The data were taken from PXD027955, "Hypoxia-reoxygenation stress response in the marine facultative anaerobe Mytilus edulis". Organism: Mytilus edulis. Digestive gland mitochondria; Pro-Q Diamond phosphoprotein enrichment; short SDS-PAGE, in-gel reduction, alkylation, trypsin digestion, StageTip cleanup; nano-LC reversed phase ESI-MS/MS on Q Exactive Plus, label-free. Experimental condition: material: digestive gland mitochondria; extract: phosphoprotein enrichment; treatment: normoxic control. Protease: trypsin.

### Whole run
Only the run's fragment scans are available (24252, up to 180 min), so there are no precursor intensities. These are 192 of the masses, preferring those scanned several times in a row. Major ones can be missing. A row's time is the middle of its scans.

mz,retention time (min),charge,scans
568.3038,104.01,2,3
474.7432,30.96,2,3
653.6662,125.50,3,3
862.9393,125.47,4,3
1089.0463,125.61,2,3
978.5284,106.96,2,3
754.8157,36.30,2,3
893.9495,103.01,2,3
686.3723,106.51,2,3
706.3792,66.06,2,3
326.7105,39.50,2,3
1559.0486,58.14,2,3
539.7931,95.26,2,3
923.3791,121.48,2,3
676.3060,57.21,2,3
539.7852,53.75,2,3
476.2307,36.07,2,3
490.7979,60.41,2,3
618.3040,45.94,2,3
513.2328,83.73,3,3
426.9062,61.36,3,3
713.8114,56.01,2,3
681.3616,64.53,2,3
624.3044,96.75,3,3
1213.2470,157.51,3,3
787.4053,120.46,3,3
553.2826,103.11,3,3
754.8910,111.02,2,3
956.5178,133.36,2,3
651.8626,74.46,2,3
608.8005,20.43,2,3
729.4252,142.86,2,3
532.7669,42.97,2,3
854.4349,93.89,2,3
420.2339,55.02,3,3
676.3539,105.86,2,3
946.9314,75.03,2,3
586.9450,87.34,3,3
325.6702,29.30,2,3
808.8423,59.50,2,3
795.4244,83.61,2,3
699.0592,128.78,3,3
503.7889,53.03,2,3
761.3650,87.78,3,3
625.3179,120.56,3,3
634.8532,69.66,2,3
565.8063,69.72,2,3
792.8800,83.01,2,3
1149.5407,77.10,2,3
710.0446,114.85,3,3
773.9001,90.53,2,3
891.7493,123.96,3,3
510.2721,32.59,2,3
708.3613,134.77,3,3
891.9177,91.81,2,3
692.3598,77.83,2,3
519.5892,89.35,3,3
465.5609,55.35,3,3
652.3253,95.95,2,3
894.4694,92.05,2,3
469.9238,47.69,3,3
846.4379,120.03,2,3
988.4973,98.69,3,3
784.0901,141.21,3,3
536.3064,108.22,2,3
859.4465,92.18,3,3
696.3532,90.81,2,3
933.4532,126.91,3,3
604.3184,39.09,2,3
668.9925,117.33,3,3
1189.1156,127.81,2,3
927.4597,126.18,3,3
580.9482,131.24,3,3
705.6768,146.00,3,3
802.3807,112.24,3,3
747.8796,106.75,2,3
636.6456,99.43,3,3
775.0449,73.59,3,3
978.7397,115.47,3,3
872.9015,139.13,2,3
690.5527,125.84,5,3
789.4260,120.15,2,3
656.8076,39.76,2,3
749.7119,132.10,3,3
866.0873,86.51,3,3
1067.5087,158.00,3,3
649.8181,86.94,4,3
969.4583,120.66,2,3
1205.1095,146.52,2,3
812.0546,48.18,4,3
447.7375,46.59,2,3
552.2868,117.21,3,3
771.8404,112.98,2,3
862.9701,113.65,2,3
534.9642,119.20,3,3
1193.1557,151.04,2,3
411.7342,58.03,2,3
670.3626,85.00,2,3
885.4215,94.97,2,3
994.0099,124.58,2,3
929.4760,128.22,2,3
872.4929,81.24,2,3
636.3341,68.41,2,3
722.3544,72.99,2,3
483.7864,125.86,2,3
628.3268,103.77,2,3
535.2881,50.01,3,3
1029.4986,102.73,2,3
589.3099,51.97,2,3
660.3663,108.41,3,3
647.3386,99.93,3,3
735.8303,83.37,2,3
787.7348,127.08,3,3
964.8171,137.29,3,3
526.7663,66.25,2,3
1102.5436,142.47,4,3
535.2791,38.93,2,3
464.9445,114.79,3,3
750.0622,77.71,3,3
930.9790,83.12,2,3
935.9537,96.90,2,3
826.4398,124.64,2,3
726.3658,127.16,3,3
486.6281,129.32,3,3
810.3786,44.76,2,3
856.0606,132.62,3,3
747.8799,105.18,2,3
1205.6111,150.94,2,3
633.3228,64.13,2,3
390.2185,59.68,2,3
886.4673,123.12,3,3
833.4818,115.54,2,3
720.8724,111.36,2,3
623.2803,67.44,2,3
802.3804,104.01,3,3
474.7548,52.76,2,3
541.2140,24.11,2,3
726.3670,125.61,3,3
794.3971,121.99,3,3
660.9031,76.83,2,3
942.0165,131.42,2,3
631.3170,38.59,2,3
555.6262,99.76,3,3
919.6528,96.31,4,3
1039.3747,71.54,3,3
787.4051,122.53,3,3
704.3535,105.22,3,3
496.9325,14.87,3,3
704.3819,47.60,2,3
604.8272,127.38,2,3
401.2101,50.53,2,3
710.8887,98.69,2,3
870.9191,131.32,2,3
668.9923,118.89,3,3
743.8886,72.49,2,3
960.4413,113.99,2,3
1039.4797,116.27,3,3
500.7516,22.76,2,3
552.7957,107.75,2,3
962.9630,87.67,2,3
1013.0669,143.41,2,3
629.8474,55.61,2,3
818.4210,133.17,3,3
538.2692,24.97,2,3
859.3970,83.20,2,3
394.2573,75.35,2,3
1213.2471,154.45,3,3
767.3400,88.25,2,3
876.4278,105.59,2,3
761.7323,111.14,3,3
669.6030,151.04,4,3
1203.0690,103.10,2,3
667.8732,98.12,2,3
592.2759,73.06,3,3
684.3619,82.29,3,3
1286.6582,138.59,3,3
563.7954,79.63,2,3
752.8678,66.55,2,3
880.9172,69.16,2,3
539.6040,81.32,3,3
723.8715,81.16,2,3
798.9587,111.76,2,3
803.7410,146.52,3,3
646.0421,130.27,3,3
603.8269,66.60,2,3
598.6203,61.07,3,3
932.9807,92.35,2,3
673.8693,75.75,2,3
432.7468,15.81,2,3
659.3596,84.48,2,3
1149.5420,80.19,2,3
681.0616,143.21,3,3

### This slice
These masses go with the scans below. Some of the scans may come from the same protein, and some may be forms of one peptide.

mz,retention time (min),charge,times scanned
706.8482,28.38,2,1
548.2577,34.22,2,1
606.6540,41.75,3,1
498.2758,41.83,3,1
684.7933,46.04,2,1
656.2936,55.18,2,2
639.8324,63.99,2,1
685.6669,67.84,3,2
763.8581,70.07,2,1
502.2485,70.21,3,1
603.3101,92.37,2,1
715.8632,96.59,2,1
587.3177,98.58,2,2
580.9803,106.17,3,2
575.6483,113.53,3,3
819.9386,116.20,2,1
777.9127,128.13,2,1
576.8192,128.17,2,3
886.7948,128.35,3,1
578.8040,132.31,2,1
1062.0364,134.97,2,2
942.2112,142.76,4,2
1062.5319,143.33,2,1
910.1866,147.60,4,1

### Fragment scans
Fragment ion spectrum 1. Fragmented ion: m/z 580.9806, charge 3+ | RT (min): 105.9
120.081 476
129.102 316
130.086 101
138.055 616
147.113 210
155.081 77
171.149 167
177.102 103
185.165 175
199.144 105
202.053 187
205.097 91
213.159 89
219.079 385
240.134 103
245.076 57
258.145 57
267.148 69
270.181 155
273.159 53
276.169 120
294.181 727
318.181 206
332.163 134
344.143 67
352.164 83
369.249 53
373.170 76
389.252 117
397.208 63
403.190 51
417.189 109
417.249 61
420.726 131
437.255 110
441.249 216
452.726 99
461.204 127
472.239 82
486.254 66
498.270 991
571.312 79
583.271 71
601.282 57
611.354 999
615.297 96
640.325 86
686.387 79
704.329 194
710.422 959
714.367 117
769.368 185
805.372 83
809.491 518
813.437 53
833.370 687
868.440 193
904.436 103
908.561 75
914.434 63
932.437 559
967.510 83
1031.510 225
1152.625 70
Ranked matches:
1. AM[Oxidation]IEKDEVVVIGFFK - 99%
From: Protein disulfide-isomerase (MEDL_49254, A0A8S3TYR7)
Fragment matches:
611.354	y5
498.270	y4
710.422	y6
294.181	y2
833.370	b7
932.437	b8
809.491	y7
120.081	imm. F
219.079	b2
129.102	y1-H2O
1031.510	b9
441.249	y3
147.113	y1
318.181	int IGF
704.329	b6
868.440	b8-CH4SO
769.368	b7-CH4SO
185.165	int VI-CO
171.149	int VV-CO
270.181	int VIG
332.163	b3
461.204	b4
276.169	y2-H2O
417.189	b7++
199.144	int VV
177.102	int GF-CO
240.134	int EK-H2O
130.086	y1-NH3
205.097	int GF
213.159	int VI
640.325	b6-CH4SO
352.164	int GFF
967.510	b9-CH4SO
805.372	a7
472.239	int KDEV
155.081	b2-CH4SO
373.170	int EKD
908.561	y8
1152.625	y10
344.143	int DEV
486.254	int IEKD
914.434	b8-H2O
397.208	b4-CH4SO
417.249	int VIGF
245.076	int DE
258.145	int EK
369.249	int VVIG

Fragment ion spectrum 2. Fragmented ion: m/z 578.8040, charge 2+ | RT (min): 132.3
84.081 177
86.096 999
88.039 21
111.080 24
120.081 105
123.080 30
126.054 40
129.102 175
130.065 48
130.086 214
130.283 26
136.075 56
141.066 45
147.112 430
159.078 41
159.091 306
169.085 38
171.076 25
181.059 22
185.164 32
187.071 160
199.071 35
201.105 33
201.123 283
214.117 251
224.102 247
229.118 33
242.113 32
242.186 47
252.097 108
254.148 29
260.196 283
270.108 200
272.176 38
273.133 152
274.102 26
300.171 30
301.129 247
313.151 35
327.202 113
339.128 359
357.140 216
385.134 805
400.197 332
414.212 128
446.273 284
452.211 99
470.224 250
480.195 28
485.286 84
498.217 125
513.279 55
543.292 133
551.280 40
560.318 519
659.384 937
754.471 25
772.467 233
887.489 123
Ranked matches:
1. [Gln->pyro-Glu]-QSADIVNWLK - 99%
From: Protein disulfide-isomerase (MEDL_49254, A0A8S3TYR7)
Fragment matches:
86.096	imm. L/I
659.384	y5
385.134	b4
560.318	y4
147.112	y1
400.197	int VNW
159.091	imm. W
446.273	y3
201.123	int DI-CO
260.196	y2
214.117	int VN
470.224	a5
301.129	int NW
772.467	y6
357.140	a4
130.086	y1-NH3
270.108	b3
84.081	imm. K-NH3
129.102	y1-H2O
187.071	int AD
273.133	int NW-CO
543.292	y4-NH3
414.212	int NWL
498.217	b5
887.489	y7
327.202	int IVN
252.097	b3-H2O
513.279	int IVNW
242.186	y2-H2O
272.176	int WL-CO
199.071	b2
229.118	int DI
242.113	a3
300.171	int WL
274.102	int SAD
171.076	a2
181.059	b2-H2O
88.039	imm. D

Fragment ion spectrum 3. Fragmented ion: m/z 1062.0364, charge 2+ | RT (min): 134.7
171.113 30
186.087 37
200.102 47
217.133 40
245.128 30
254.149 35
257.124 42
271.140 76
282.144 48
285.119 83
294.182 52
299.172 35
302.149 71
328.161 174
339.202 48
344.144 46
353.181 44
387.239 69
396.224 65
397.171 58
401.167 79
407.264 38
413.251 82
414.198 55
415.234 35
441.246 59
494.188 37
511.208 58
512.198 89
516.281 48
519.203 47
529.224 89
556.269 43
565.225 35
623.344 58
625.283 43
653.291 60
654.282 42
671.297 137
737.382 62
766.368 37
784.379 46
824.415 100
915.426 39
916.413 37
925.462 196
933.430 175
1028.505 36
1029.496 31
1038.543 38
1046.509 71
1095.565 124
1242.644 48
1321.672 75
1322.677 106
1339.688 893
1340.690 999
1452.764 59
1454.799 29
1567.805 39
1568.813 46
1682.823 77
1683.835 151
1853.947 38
Ranked matches:
1. AAQGIDDIPFGITSNTDIFK - 99%
From: Protein disulfide-isomerase (MEDL_49254, A0A8S3TYR7)
Fragment matches:
1340.690	y12 iso1
1339.688	y12
925.462	y8
328.161	b4
1683.835	y15 iso1
671.297	b7
1095.565	y10
1322.677	y12-NH3
824.415	y7
413.251	a5
401.167	int GIDD
1682.823	y15
271.140	b3
1321.672	y12-H2O
302.149	int PFG
737.382	y6
653.291	b7-H2O
1452.764	y13
441.246	b5
623.344	y5
414.198	int QGID
294.182	y2
516.281	int PFGIT
1242.644	y11
200.102	int AQ
344.144	int IDD
784.379	b8
1568.813	y14 iso1
556.269	b6
654.282	b7-NH3
257.124	int AQG
217.133	int PF-CO
1567.805	y14
1038.543	y9
407.264	y3
186.087	int QG
766.368	b8-H2O
1028.505	b10
299.172	int QGI
415.234	int IPFG
171.113	int GI
245.128	int PF

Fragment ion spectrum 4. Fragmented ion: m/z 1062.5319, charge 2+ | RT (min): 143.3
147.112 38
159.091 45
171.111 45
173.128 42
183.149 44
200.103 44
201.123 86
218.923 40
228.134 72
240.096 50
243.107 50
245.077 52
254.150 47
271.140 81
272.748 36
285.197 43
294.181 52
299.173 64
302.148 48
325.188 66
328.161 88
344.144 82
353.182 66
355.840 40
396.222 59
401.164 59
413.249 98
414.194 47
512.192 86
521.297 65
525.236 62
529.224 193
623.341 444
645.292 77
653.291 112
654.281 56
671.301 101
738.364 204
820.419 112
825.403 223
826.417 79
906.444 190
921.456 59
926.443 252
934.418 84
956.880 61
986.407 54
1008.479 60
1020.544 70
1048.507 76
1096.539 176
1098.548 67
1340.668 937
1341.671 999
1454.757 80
Against scan 3, this peptide measures about 0.99 Da heavier. The peaks in common include that scan's b3, b4, b7, y2 and y5. Shifted by that mass: that scan's y6 to 738.364, y7 to 825.403, y8 to 926.443, y10 to 1096.539, y12 to 1340.668.
Ranked matches:
1. AAQGIDDIPFGITSN[Deamidated]TDIFK - 99%
From: Protein disulfide-isomerase (MEDL_49254, A0A8S3TYR7)
Fragment matches:
1341.671	y12 iso1
1340.668	y12
623.341	y5
926.443	y8
825.403	y7
738.364	y6
1096.539	y10
653.291	b7-H2O
671.301	b7
328.161	b4
344.144	int IDD
271.140	b3
299.173	int QGI
401.164	int GIDD
654.281	b7-NH3
294.181	y2
302.148	int PFG
414.194	int QGID
171.111	int GI
200.103	int AQ
147.112	y1

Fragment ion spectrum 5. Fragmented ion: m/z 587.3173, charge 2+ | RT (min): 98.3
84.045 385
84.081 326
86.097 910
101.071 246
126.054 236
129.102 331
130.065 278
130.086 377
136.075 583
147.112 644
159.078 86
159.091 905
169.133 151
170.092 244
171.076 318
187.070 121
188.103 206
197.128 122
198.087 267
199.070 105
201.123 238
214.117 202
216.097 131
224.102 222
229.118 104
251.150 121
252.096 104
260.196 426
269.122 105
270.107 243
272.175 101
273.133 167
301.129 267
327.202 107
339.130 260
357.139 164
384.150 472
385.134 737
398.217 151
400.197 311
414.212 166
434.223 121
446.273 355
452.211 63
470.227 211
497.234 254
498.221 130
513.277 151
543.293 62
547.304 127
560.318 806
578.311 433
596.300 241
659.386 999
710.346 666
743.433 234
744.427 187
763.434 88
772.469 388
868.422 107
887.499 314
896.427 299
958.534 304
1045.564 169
Compared with scan 2, the neutral mass is about 17.03 Da heavier. The peaks in common include scan 2's y1, y2, y3, y4, y5, y6 and y7. Shifted by that mass: that scan's b2 to 216.097.
Ranked matches:
1. QSADIVNWLK - 99%
From: Protein disulfide-isomerase (MEDL_49254, A0A8S3TYR7)
Fragment matches:
659.386	y5
86.097	imm. L/I
159.091	imm. W
560.318	y4
385.134	b4-NH3
710.346	b7-H2O
147.112	y1
384.150	b4-H2O
578.311	p-H2O++
260.196	y2
772.469	y6
84.045	imm. Q-NH3
130.086	y1-NH3
446.273	y3
129.102	y1-H2O
84.081	imm. K-NH3
887.499	y7
400.197	int VNW
958.534	y8
896.427	b8-H2O
198.087	b2-H2O
301.129	int NW
497.234	b5-H2O
101.071	a1
270.107	b3-NH3
596.300	b6-H2O
201.123	int DI-CO
188.103	a2
214.117	int VN
1045.564	y9
273.133	int NW-CO
414.212	int NWL
513.277	int IVNW
216.097	b2
498.221	b5-NH3
187.070	int AD
327.202	int IVN
199.070	b2-NH3
269.122	b3-H2O
229.118	int DI
159.078	int SA
543.293	y4-NH3
Probably co-isolated: IHFPLATYAPVISAEK (3+, m/z 586.33): b2 251.150, b3 398.217, y4 434.223, y5 547.304, y7 743.433

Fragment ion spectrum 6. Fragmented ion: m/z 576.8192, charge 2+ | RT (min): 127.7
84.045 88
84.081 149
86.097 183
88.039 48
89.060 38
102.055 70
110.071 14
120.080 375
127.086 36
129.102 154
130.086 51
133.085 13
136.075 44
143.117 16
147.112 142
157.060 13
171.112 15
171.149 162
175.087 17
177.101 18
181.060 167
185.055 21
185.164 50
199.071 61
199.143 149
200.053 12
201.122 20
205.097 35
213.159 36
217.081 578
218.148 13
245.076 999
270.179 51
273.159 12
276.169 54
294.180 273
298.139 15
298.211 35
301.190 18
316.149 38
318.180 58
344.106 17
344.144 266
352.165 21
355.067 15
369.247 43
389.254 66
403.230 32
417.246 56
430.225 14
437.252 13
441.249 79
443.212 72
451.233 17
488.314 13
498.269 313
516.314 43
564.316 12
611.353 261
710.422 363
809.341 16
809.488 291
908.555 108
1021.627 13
Relative to scan 1, this peptide measures about 588.30 Da lighter. Shared peaks include that scan's y1, y2, y3, y4, y5, y6, y7 and y8. Moved by the same mass: scan 1's b7 to 245.076 (b2 here), b8 to 344.144 (b3 here), b9 to 443.212 (b4 here).
Ranked matches:
1. DEVVVIGFFK - 99%
From: Protein disulfide-isomerase (MEDL_49254, A0A8S3TYR7)
Fragment matches:
245.076	b2
217.081	a2
120.080	imm. F
710.422	y6
498.269	y4
809.488	y7
294.180	y2
344.144	b3
611.353	y5
86.097	imm. L/I
171.149	int VV-CO
129.102	y1-H2O
84.081	imm. K-NH3
199.143	int VV
147.112	y1
908.555	y8
84.045	imm. E-H2O
441.249	y3
443.212	b4
102.055	imm. E
318.180	int IGF
417.246	int VIGF
276.169	y2-H2O
130.086	y1-NH3
270.179	int VIG
185.164	int VI-CO
88.039	a1
369.247	int VVIG
316.149	a3
213.159	int VI
298.211	int VVV
205.097	int GF
352.165	int GFF
177.101	int GF-CO
143.117	int IG-CO
171.112	int IG

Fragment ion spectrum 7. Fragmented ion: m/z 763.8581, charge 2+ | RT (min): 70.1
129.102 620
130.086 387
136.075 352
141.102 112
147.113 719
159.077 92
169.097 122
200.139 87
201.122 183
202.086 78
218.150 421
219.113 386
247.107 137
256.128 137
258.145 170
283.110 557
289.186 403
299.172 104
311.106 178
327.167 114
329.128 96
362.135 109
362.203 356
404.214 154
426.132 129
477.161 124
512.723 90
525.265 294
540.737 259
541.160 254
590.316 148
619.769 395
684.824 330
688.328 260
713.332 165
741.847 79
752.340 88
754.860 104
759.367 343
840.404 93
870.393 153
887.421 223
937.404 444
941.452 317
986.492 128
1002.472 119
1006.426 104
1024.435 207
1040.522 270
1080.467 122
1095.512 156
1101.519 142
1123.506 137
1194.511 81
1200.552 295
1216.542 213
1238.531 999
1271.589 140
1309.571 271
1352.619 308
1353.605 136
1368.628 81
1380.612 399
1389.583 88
Ranked matches: unidentified

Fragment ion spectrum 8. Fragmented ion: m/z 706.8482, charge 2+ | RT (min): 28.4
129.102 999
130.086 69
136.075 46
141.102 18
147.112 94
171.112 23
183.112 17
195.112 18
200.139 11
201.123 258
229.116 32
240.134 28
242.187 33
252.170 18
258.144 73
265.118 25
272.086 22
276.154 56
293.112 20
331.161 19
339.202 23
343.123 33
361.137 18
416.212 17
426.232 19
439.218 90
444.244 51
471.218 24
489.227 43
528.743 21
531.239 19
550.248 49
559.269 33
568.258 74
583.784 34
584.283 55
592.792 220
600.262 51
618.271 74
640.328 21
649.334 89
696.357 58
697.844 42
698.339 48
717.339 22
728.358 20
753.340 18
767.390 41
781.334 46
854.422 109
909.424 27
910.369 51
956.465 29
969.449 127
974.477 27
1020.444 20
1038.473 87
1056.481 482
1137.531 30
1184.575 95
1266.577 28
Ranked matches:
1. DLKSDSAKEYEK - 99%
From: Protein disulfide-isomerase (MEDL_49254, A0A8S3TYR7)
Fragment matches:
129.102	y1-H2O
1056.481	y9
201.123	a2
592.792	y10++
969.449	y8
854.422	y7
1184.575	y10
147.112	y1
439.218	y3
649.334	y11++
1038.473	y9-H2O
568.258	y4
258.144	y2-H2O
130.086	y1-NH3
696.357	y5
276.154	y2
584.283	y10-NH3++
444.244	b4
550.248	y4-H2O
698.339	p-NH3++
136.075	imm. Y
697.844	p-H2O++
767.390	y6
583.784	y10-H2O++
242.187	int LK
559.269	b5
229.116	b2
1137.531	b10
956.465	b9-H2O
1266.577	b11
974.477	b9
265.118	int EY-CO
339.202	b3-H2O
717.339	b7
528.743	y9++
640.328	y11-H2O++
293.112	int EY
426.232	b4-H2O
331.161	int KSD
361.137	int SDSA
416.212	int SAKE
200.139	int AK

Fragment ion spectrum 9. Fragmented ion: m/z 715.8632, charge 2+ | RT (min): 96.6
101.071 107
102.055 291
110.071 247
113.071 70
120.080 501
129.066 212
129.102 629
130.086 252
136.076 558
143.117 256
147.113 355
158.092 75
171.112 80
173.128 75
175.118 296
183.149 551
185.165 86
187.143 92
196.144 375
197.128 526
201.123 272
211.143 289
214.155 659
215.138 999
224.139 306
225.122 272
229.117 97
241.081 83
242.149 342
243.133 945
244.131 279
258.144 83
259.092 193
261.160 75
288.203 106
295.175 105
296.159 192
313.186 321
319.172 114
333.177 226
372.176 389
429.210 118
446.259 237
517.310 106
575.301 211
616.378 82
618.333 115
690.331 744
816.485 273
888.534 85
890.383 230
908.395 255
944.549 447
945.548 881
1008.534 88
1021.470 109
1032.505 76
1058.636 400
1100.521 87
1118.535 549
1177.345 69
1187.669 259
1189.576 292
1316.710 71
Ranked matches:
1. QLAPIW[Dioxidation]DELGEK - 90%
From: Protein disulfide-isomerase (MEDL_49254, A0A8S3TYR7)
Fragment matches:
690.331	y6
214.155	a2
129.102	y1-H2O
1118.535	y9
147.113	y1
242.149	b2
313.186	b3
224.139	b2-H2O
1189.576	y10
102.055	imm. E
225.122	b2-NH3
908.395	y7
130.086	y1-NH3
446.259	y4
890.383	y7-H2O
333.177	y3
575.301	y5
296.159	b3-NH3
429.210	int PIW[Dioxidation]
1021.470	y8
101.071	a1
295.175	b3-H2O
1100.521	y9-H2O
258.144	y2-H2O

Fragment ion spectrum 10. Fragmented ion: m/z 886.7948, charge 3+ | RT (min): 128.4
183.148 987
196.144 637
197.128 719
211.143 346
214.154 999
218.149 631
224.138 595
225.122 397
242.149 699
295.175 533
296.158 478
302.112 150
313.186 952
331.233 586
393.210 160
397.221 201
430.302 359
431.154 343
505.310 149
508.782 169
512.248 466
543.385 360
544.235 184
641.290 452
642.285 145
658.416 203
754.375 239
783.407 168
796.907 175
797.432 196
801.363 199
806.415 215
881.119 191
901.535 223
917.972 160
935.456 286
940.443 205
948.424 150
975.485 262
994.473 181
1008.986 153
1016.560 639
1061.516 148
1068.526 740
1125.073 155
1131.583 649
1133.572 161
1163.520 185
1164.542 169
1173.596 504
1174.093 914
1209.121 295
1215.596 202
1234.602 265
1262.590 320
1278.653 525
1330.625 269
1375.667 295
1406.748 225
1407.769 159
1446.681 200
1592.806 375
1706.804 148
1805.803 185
Ranked matches:
1. QLAPIWDELGEKFN[Deamidated]DKDDIVIAK - 99%
From: Protein disulfide-isomerase (MEDL_49254, A0A8S3TYR7)
Fragment matches:
214.154	a2
183.148	int PI-CO
313.186	b3
1174.093	y20++ iso1
1068.526	y18++
242.149	b2
1131.583	y10
1016.560	y9
218.149	y2
224.138	b2-H2O
331.233	y3
295.175	b3-H2O
1278.653	y11
1173.596	y20++
296.158	b3-NH3
512.248	int PIWD
641.290	int PIWDE
225.122	b2-NH3
1592.806	y14
543.385	y5
430.302	y4
211.143	int PI
431.154	int WDE
1209.121	y21++
935.456	b8-H2O
1234.602	b11-H2O
975.485	y17++
754.375	int PIWDEL
1406.748	y12
901.535	y8
806.415	b7-H2O
658.416	y6
397.221	int PIW
881.119	p-NH3+++
544.235	int IWDE
796.907	y14++
508.782	y9++
917.972	y16++
393.210	b4-NH3
1125.073	y19++
302.112	int WD
505.310	b5-H2O

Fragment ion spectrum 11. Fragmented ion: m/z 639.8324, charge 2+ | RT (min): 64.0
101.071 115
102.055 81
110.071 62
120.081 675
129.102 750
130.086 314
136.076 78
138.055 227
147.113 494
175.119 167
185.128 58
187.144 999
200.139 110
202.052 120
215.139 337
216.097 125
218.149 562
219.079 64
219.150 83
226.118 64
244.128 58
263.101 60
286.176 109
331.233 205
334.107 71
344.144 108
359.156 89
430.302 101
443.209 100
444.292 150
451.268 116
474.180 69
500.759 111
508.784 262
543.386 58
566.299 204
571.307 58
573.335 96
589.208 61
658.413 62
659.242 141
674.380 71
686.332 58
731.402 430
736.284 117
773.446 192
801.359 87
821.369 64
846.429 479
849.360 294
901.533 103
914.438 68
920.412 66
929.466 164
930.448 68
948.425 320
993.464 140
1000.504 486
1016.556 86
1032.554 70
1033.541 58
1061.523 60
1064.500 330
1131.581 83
Compared with scan 10, this peptide measures about 1379.71 Da lighter. Shared peaks include that scan's y3, y4, y5, y6, y8, y9, y9++ and y10.
Ranked matches:
1. FN[Deamidated]DKDDIVIAK - 99%
From: Protein disulfide-isomerase (MEDL_49254, A0A8S3TYR7)
Fragment matches:
129.102	y1-H2O
120.081	imm. F
218.149	y2
147.113	y1
948.425	b8
130.086	y1-NH3
849.360	b7
508.784	y9++
331.233	y3
566.299	y10++
773.446	y7
736.284	b6
451.268	y8++
200.139	y2-H2O
344.144	int DDI
901.533	y8
430.302	y4
443.209	int DDIV
359.156	int N[Deamidated]DK
1016.556	y9
1131.581	y10
474.180	int N[Deamidated]DKD
821.369	a7
658.413	y6
1061.523	b9
263.101	b2
543.386	y5

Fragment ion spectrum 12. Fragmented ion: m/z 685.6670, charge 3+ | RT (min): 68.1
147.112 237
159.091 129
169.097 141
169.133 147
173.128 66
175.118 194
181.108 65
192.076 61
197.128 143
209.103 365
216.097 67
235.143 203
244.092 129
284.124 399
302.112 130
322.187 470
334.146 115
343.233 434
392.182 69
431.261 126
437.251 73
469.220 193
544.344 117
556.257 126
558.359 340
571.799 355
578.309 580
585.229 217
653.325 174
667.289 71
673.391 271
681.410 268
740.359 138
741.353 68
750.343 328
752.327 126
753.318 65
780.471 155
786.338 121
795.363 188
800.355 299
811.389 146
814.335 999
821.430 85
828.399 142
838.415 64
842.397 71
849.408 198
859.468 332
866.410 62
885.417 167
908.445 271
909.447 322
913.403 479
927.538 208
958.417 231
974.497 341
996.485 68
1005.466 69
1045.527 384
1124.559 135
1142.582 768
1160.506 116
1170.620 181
Ranked matches:
1. AHLM[Oxidation]SEEVPADWDSKPVK - 99%
From: Protein disulfide-isomerase (MEDL_49254, A0A8S3TYR7)
Fragment matches:
814.335	b7
1142.582	y10
913.403	b8
322.187	b3
343.233	y3
284.124	int PAD
1045.527	y9
209.103	b2
571.799	y10++
974.497	y8
558.359	y5
859.468	y7
750.343	b7-CH4SO
673.391	y6
147.112	y1
585.229	int PADWD
849.408	b8-CH4SO
469.220	b4
885.417	a8
169.133	int VP-CO
197.128	int VP
169.097	int PA
1124.559	y10-H2O
302.112	int DW
159.091	imm. W
556.257	b5
786.338	a7
334.146	b6-H2O++
667.289	b6-H2O
741.353	y13-H2O++
181.108	a2

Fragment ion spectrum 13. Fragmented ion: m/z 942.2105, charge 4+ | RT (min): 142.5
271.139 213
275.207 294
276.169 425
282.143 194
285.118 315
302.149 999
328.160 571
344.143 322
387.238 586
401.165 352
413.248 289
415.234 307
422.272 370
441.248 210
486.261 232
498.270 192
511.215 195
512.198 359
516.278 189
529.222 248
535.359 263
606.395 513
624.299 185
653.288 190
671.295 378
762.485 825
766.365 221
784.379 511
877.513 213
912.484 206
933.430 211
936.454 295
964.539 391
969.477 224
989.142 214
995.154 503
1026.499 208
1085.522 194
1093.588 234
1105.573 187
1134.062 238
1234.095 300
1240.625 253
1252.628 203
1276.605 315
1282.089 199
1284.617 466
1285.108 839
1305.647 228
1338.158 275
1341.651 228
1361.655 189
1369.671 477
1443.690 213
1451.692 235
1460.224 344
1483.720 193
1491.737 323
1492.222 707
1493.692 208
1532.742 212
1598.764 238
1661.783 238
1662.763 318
Compared with scan 3, this peptide measures about 1642.75 Da heavier. Shared peaks include that scan's b3, b4, b5, b7 and b8.
Ranked matches:
1. AAQGIDDIPFGITSNTDIFKEYEM[Oxidation]ESDGVALFKK - 99%
From: Protein disulfide-isomerase (MEDL_49254, A0A8S3TYR7)
Fragment matches:
302.149	int PFG
1285.108	y22++ iso1
762.485	y7
328.160	b4
606.395	y5
784.379	b8
1369.671	y12
1284.617	y22++
276.169	int FK
964.539	y9
671.295	b7
422.272	y3
401.165	int GIDD
1491.737	y26++
344.143	int IDD
415.234	int IPFG
1234.095	y21++
275.207	y2
413.248	a5
535.359	y4
1240.625	y11
1661.783	y14
1093.588	y10
766.365	b8-H2O
877.513	y8
271.139	b3
1532.742	y13
441.248	b5
1493.692	b27-H2O++
1085.522	b11
1483.720	b15-NH3
653.288	b7-H2O
516.278	int PFGIT

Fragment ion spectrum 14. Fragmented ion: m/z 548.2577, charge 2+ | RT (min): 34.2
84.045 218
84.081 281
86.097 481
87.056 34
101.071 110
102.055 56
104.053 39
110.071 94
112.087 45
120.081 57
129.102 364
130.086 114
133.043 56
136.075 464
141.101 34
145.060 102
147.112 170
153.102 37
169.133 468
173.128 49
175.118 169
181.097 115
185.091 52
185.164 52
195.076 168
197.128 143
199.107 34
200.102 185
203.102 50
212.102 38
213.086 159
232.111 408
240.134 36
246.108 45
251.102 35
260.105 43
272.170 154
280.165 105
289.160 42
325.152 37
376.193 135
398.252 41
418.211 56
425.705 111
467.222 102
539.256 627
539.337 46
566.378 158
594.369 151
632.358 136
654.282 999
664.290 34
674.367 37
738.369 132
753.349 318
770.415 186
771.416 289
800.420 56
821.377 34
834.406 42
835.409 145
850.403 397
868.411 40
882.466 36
Ranked matches:
1. SGTPVDYSGGR - 99%
From: Protein disulfide-isomerase (MEDL_49254, A0A8S3TYR7)
Fragment matches:
654.282	y6
539.256	y5
136.075	imm. Y
850.403	y8
753.349	y7
175.118	y1
376.193	y4
425.705	y8++
467.222	y9-H2O++
145.060	b2
246.108	b3
112.087	imm. R-NH3
289.160	y3
325.152	b4-H2O

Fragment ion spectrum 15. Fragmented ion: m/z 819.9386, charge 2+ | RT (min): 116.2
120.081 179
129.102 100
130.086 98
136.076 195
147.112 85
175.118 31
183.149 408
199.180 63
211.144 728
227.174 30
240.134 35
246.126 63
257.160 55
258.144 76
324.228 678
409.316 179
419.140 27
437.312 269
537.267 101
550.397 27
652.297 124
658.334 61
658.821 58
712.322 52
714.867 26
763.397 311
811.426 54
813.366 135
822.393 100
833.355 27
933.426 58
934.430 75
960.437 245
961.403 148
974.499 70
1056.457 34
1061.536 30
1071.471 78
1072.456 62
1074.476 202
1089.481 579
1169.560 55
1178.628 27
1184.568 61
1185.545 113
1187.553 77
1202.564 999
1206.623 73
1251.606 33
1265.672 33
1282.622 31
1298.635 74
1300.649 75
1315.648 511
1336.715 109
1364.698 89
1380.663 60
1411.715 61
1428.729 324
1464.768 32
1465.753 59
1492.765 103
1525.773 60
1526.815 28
Ranked matches:
1. LPLIIEFTQESAQK plus a sodium ion in place of a proton (+21.982 Da), site not determined - 90%
From: Protein disulfide-isomerase (MEDL_49254, A0A8S3TYR7)
Fragment matches:
1202.564	y10
211.144	b2
324.228	b3
1089.481	y9
1315.648	y11
183.149	a2
1428.729	y12
763.397	y13++
437.312	b4
960.437	y8
409.316	a4
120.081	imm. F
813.366	y7
1185.545	y10-NH3
1336.715	a12
1492.765	b13
129.102	y1-H2O
130.086	y1-NH3
1364.698	b12
147.112	y1
1071.471	y9-H2O
258.144	y2-NH3
1298.635	y11-NH3
1206.623	b10
199.180	int LI-CO
1072.456	y9-NH3
658.334	y11++
1411.715	y12-NH3
1525.773	y13
257.160	y2-H2O
811.426	p-NH3++
712.322	y6
1464.768	a13
227.174	int LI
550.397	b5
714.867	y12++

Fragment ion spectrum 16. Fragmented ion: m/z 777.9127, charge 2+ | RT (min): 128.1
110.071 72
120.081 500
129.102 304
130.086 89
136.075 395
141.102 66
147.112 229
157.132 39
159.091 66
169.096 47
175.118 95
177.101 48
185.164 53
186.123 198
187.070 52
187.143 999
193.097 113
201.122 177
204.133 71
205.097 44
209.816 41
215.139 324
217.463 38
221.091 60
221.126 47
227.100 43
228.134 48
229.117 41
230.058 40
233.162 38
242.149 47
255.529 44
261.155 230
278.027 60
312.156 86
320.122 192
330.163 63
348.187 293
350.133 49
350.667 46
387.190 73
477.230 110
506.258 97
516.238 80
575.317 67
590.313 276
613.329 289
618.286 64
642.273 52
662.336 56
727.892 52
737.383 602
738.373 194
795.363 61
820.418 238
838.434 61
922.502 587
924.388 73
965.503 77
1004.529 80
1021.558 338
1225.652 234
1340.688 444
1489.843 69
Ranked matches:
1. TLDGFVK[Carbamidomethyl]FLESGGK - 90%
From: Protein disulfide-isomerase (MEDL_49254, A0A8S3TYR7)
Fragment matches:
187.143	a2
737.383	y7
922.502	y8
120.081	imm. F
1340.688	y12
1021.558	y9
215.139	b2
129.102	y1-H2O
348.187	y4
613.329	y11++
590.313	y6
1225.652	y11
261.155	y3
147.112	y1
186.123	y2-H2O
320.122	int DGF
201.122	int LD-CO
477.230	y5
130.086	y1-NH3
312.156	b3-H2O
1004.529	y9-NH3
516.238	b5-H2O
965.503	b8
387.190	b4
204.133	y2
575.317	int K[Carbamidomethyl]FLE
330.163	b3
662.336	y12-NH3++
177.101	int GF-CO
205.097	int GF
229.117	int LD

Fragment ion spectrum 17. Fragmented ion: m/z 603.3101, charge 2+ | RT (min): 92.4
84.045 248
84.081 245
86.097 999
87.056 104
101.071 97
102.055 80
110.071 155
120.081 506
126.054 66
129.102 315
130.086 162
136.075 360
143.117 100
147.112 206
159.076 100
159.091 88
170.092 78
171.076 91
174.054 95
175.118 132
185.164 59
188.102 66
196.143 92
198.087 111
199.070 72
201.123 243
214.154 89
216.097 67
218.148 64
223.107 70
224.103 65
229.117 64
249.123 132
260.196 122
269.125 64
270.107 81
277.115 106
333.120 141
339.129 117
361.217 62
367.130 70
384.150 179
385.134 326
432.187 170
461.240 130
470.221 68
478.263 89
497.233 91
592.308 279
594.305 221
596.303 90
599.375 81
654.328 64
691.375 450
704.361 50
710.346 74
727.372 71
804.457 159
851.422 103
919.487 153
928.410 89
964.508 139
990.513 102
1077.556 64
Compared with scan 5, this peptide measures about 31.99 Da heavier. Recurring here: that scan's b2, y1 and y2. Moved by the same mass: scan 5's y3 to 478.263, y4 to 592.308, y5 to 691.375, y6 to 804.457, y7 to 919.487.
Ranked matches:
1. QSADIVNW[Dioxidation]LK - 90%
From: Protein disulfide-isomerase (MEDL_49254, A0A8S3TYR7)
Fragment matches:
86.097	imm. L/I
691.375	y5
385.134	b4-NH3
129.102	y1-H2O
592.308	y4
84.045	imm. Q-NH3
84.081	imm. K-NH3
201.123	int DI-CO
594.305	p-H2O++
147.112	y1
384.150	b4-H2O
432.187	int VNW[Dioxidation]
130.086	y1-NH3
804.457	y6
919.487	y7
333.120	int NW[Dioxidation]
461.240	y3-NH3
260.196	y2
198.087	b2-H2O
87.056	imm. N
159.076	int SA
101.071	a1
497.233	b5-H2O
596.303	b6-H2O
928.410	b8-H2O
478.263	y3
159.091	imm. W
270.107	b3-NH3
710.346	b7-H2O
199.070	b2-NH3
216.097	b2
188.102	a2
269.125	b3-H2O
229.117	int DI
1077.556	y9

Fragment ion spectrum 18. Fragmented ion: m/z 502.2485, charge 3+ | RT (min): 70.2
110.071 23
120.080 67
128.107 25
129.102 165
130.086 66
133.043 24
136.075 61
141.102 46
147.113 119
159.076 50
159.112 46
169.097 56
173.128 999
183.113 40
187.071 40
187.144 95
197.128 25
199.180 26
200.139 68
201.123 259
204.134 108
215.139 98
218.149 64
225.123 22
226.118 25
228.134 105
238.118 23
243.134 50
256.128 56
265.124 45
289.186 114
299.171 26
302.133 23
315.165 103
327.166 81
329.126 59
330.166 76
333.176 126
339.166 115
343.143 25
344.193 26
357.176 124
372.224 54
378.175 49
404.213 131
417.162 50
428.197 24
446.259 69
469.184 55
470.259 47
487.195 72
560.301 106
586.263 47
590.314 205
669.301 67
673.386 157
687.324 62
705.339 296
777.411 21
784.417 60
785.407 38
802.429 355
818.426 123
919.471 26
Ranked matches:
1. TGPAC[Carbamidomethyl]VTLDSVDAAK - 99%
From: Protein disulfide-isomerase (MEDL_49254, A0A8S3TYR7)
Fragment matches:
705.339	y7
201.123	y2-NH3
590.314	y6
129.102	y1-H2O
404.213	y4
357.176	int VDAA
818.426	y8
147.113	y1
289.186	y3
228.134	a3
327.166	b4
487.195	b5
200.139	y2-H2O
669.301	b7-H2O
130.086	y1-NH3
218.149	y2
329.126	int PAC[Carbamidomethyl]
256.128	b3
469.184	b5-H2O
159.076	b2
417.162	int DSVD
586.263	b6
919.471	y9
299.171	a4
226.118	int GPA
428.197	int PAC[Carbamidomethyl]V
133.043	imm. C(cam)
238.118	b3-H2O
302.133	int DSV
Probably co-isolated: SLELNIEGK (2+, m/z 501.78): y2 204.134, b3 330.166, y3 333.176, y4 446.259, y5 560.301, y6 673.386, y7 802.429

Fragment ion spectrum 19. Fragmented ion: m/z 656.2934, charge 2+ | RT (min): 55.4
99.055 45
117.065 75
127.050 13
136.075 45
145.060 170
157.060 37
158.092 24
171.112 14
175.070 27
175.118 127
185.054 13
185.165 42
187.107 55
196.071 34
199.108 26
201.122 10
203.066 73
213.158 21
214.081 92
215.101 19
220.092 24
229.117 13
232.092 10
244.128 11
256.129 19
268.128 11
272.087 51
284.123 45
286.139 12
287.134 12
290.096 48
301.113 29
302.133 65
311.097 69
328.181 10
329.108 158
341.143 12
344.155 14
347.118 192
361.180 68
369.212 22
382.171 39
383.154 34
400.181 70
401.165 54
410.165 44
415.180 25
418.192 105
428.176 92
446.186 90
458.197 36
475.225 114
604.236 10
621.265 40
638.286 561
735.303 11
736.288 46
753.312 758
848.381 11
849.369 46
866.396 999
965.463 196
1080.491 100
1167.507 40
Ranked matches:
1. GSSDVIDYNGER - 99%
From: Protein disulfide-isomerase (MEDL_49254, A0A8S3TYR7)
Fragment matches:
866.396	y7
753.312	y6
638.286	y5
965.463	y8
347.118	b4
145.060	b2
329.108	b4-H2O
175.118	y1
475.225	y4
418.192	a5
1080.491	y9
214.081	b3-H2O
428.176	b5-H2O
446.186	b5
117.065	a2
203.066	int SD
361.180	y3
302.133	int SDV
187.107	int DV-CO
272.087	int SSD-H2O
290.096	int SSD
736.288	y6-NH3
849.369	y7-NH3
136.075	imm. Y
284.123	int SDV-H2O
185.165	int VI-CO
621.265	y5-NH3
157.060	int SS-H2O
458.197	y4-NH3
301.113	int NGE
175.070	int SS
158.092	y1-NH3
213.158	int VI
215.101	int DV
344.155	y3-NH3
185.054	int SD-H2O
229.117	int ID
127.050	b2-H2O
287.134	y2-NH3
735.303	y6-H2O
848.381	y7-H2O
201.122	int ID-CO
232.092	b3

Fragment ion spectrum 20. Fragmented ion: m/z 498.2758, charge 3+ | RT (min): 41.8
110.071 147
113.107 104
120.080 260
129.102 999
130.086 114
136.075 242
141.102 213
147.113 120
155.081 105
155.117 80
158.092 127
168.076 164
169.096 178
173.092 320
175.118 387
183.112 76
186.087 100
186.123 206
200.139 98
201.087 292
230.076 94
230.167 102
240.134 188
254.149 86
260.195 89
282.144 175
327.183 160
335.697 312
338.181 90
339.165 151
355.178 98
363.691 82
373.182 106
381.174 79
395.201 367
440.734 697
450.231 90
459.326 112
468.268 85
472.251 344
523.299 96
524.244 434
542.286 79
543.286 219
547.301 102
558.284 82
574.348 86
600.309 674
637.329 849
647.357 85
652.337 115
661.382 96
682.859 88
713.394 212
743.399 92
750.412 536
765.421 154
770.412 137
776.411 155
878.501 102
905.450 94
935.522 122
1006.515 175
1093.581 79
Ranked matches:
1. KAEASAK[Carbamidomethyl]ILEGYR - 90%
From: Protein disulfide-isomerase (MEDL_49254, A0A8S3TYR7)
Fragment matches:
637.329	y5
750.412	y6
524.244	y4
175.118	y1
395.201	y3
136.075	imm. Y
158.092	y1-NH3
935.522	y7
547.301	y9++
200.139	b2
743.399	b7
338.181	y2
682.859	y12++
468.268	y7++
363.691	b7-NH3++
558.284	b6
183.112	b2-NH3

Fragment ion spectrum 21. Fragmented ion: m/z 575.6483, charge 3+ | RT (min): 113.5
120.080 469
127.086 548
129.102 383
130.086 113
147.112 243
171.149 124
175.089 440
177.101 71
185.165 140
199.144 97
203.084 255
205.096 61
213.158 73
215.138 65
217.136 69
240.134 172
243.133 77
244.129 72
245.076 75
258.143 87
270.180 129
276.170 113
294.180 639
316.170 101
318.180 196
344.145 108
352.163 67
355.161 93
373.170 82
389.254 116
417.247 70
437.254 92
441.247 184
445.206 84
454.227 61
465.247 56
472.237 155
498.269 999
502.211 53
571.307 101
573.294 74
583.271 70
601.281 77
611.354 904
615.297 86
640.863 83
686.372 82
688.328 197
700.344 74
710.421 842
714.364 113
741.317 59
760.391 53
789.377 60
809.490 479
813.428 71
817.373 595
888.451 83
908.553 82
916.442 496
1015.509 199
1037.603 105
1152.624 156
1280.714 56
Compared with scan 1, the neutral mass is about 16.00 Da lighter. Shared peaks include that scan's y2, y3, y4, y5, y6, y7, y8 and y10. Shifted by that mass: that scan's b2 to 203.084, b3 to 316.170, b4 to 445.206, b6 to 688.328, b7 to 817.373.
Ranked matches:
1. AMIEKDEVVVIGFFK - 99%
From: Protein disulfide-isomerase (MEDL_49254, A0A8S3TYR7)
Fragment matches:
498.269	y4
611.354	y5
710.421	y6
294.180	y2
817.373	b7
916.442	b8
809.490	y7
120.080	imm. F
175.089	a2
129.102	y1-H2O
203.084	b2
147.112	y1
1015.509	b9
688.328	b6
318.180	int IGF
441.247	y3
240.134	int EK-H2O
1152.624	y10
472.237	int KDEV
185.165	int VI-CO
270.180	int VIG
171.149	int VV-CO
130.086	y1-NH3
276.170	y2-H2O
344.145	int DEV
1037.603	y9
316.170	b3
199.144	int VV
355.161	int EKD-H2O
258.143	int EK
445.206	b4
888.451	a8
640.863	y11++
908.553	y8
373.170	int EKD
243.133	int IE
245.076	int DE
213.158	int VI
244.129	int KD
177.101	int GF-CO
417.247	int VIGF
352.163	int GFF
215.138	int IE-CO
205.096	int GF
789.377	a7
465.247	int IGFF
1280.714	y11
502.211	int EKDE

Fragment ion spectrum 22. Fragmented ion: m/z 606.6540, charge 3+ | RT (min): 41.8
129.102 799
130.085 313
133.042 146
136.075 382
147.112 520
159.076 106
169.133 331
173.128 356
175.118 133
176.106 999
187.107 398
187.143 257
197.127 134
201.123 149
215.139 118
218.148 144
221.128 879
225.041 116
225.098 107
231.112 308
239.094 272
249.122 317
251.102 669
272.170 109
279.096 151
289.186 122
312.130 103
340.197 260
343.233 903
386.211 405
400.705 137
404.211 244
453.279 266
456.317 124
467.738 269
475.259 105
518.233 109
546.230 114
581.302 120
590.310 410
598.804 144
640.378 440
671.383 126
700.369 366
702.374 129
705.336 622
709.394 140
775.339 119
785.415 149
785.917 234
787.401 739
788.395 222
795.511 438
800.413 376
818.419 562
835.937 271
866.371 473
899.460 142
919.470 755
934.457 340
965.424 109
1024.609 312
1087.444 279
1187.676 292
Relative to scan 18, the neutral mass is about 313.22 Da heavier. Shared peaks include that scan's y1, y2, y3, y4, y6, y7, y8 and y9. Moved by the same mass: scan 18's b4 to 640.378 (b6 here), b5 to 800.413 (b7 here), b6 to 899.460 (b8 here).
Ranked matches:
1. KK[Carbamidomethyl]TGPAC[Carbamidomethyl]VTLDSVDAAK - 60%
2. K[Carbamidomethyl]KTGPAC[Carbamidomethyl]VTLDSVDAAK - 10%
From: Protein disulfide-isomerase (MEDL_49254, A0A8S3TYR7), if the peptide is right
Fragment matches (best match):
129.102	y1-H2O
919.470	y9
705.336	y7
818.419	y8
147.112	y1
640.378	b6
590.310	y6
800.413	b7
130.085	y1-NH3
404.211	y4
201.123	y2-NH3
133.042	imm. C(cam)
218.148	y2
899.460	b8
400.705	b7++
289.186	y3

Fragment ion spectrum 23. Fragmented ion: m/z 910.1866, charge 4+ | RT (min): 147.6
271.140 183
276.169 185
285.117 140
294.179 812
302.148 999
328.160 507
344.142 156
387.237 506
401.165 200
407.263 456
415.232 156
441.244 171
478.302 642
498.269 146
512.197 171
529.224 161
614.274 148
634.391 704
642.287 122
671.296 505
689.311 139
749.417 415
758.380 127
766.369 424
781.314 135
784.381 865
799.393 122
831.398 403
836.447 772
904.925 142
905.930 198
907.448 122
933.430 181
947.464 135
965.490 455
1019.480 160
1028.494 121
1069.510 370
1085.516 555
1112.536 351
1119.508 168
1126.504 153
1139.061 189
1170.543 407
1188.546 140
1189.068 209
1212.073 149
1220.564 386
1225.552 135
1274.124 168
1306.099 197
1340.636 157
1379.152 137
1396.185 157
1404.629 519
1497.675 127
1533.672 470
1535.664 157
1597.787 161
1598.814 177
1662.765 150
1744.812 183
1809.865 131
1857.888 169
Against scan 13, the neutral mass is about 128.10 Da lighter. Shared peaks include scan 13's b3, b4, b5, b7, b8 and b11. Moved by the same mass: that scan's y3 to 294.179 (y2 here), y4 to 407.263 (y3 here), y5 to 478.302 (y4 here), y7 to 634.391 (y6 here), y8 to 749.417 (y7 here).
Ranked matches:
1. AAQGIDDIPFGITSNTDIFKEYEM[Oxidation]ESDGVALFK - 99%
From: Protein disulfide-isomerase (MEDL_49254, A0A8S3TYR7)
Fragment matches:
302.148	int PFG
784.381	b8
294.179	y2
836.447	y8
634.391	y6
478.302	y4
1085.516	b11
1404.629	y12
328.160	b4
671.296	b7
1533.672	y13
407.263	y3
965.490	y9
766.369	b8-H2O
749.417	y7
831.398	y14++
1220.564	y21++
1069.510	y18++
1112.536	y10
401.165	int GIDD
905.930	p-NH3++++
276.169	y2-H2O
271.140	b3
441.244	b5
1340.636	y12-CH4SO
415.232	int IPFG
344.142	int IDD
904.925	y15++
1379.152	y24++
799.393	y14-CH4SO++
1028.494	b10

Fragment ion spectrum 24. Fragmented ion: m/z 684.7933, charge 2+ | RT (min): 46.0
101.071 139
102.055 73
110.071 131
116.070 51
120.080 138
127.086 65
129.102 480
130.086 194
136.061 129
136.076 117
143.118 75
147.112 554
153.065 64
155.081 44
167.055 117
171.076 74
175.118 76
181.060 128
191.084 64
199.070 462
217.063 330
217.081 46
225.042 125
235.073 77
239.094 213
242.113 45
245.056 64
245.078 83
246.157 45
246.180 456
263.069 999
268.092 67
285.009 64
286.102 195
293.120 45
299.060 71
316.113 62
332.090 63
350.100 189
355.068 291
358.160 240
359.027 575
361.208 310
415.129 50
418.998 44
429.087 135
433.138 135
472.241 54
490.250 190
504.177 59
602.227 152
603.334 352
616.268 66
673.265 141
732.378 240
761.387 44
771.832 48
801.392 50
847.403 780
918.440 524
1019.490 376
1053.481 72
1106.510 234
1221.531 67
Ranked matches:
1. M[Oxidation]DSTAN[Deamidated]EIEDVK - 99%
From: Protein disulfide-isomerase (MEDL_49254, A0A8S3TYR7)
Fragment matches:
263.069	b2
847.403	y7
147.112	y1
918.440	y8
129.102	y1-H2O
199.070	b2-CH4SO
246.180	y2
1019.490	y9
603.334	y5
361.208	y3
358.160	int N[Deamidated]EI
732.378	y6
1106.510	y10
286.102	b3-CH4SO
130.086	y1-NH3
490.250	y4
350.100	b3
433.138	b4-H2O
245.078	int N[Deamidated]E
235.073	a2
102.055	imm. E
1221.531	y11
245.056	b2-H2O
332.090	b3-H2O
316.113	int AN[Deamidated]E
504.177	b5-H2O
472.241	y4-H2O
217.081	int N[Deamidated]E-CO

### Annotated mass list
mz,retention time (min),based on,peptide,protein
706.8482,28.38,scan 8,DLKSDSAKEYEK,Protein disulfide-isomerase (A0A8S3TYR7)
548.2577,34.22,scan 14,SGTPVDYSGGR,Protein disulfide-isomerase (A0A8S3TYR7)
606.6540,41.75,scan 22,KK[Carbamidomethyl]TGPAC[Carbamidomethyl]VTLDSVDAAK (uncertain),"Protein disulfide-isomerase (A0A8S3TYR7), if the peptide is right"
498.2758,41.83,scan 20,KAEASAK[Carbamidomethyl]ILEGYR,Protein disulfide-isomerase (A0A8S3TYR7)
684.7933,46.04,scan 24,M[Oxidation]DSTAN[Deamidated]EIEDVK,Protein disulfide-isomerase (A0A8S3TYR7)
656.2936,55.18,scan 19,GSSDVIDYNGER,Protein disulfide-isomerase (A0A8S3TYR7)
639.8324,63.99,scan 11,FN[Deamidated]DKDDIVIAK,Protein disulfide-isomerase (A0A8S3TYR7)
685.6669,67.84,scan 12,AHLM[Oxidation]SEEVPADWDSKPVK,Protein disulfide-isomerase (A0A8S3TYR7)
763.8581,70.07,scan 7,unknown,-
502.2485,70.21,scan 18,TGPAC[Carbamidomethyl]VTLDSVDAAK,Protein disulfide-isomerase (A0A8S3TYR7)
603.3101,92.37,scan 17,QSADIVNW[Dioxidation]LK,Protein disulfide-isomerase (A0A8S3TYR7)
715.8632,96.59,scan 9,QLAPIW[Dioxidation]DELGEK,Protein disulfide-isomerase (A0A8S3TYR7)
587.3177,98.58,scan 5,QSADIVNWLK,Protein disulfide-isomerase (A0A8S3TYR7)
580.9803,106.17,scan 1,AM[Oxidation]IEKDEVVVIGFFK,Protein disulfide-isomerase (A0A8S3TYR7)
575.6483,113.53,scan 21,AMIEKDEVVVIGFFK,Protein disulfide-isomerase (A0A8S3TYR7)
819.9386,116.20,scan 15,LPLIIEFTQESAQK with a sodium ion in place of a proton (+21.982 Da) (unlocalised),Protein disulfide-isomerase (A0A8S3TYR7)
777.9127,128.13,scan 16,TLDGFVK[Carbamidomethyl]FLESGGK,Protein disulfide-isomerase (A0A8S3TYR7)
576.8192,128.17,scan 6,DEVVVIGFFK,Protein disulfide-isomerase (A0A8S3TYR7)
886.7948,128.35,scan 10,QLAPIWDELGEKFN[Deamidated]DKDDIVIAK,Protein disulfide-isomerase (A0A8S3TYR7)
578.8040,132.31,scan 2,[Gln->pyro-Glu]-QSADIVNWLK,Protein disulfide-isomerase (A0A8S3TYR7)
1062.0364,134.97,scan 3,AAQGIDDIPFGITSNTDIFK,Protein disulfide-isomerase (A0A8S3TYR7)
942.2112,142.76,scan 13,AAQGIDDIPFGITSNTDIFKEYEM[Oxidation]ESDGVALFKK,Protein disulfide-isomerase (A0A8S3TYR7)
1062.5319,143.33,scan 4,AAQGIDDIPFGITSN[Deamidated]TDIFK,Protein disulfide-isomerase (A0A8S3TYR7)
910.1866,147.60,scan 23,AAQGIDDIPFGITSNTDIFKEYEM[Oxidation]ESDGVALFK,Protein disulfide-isomerase (A0A8S3TYR7)

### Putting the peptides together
- Scans 1, 2, 3, 4, 5, 6, 8, 9, 10, 11, 12, 13, 14, 15, 16, 17, 18, 19, 20, 21, 23 and 24: 18 peptides of Protein disulfide-isomerase (MEDL_49254, A0A8S3TYR7). These scans cover residues 106-126, 129-204, 230-243, 260-272, 349-366, 398-432 and 445-470 of its 497 residues. Scan 22 may belong here too.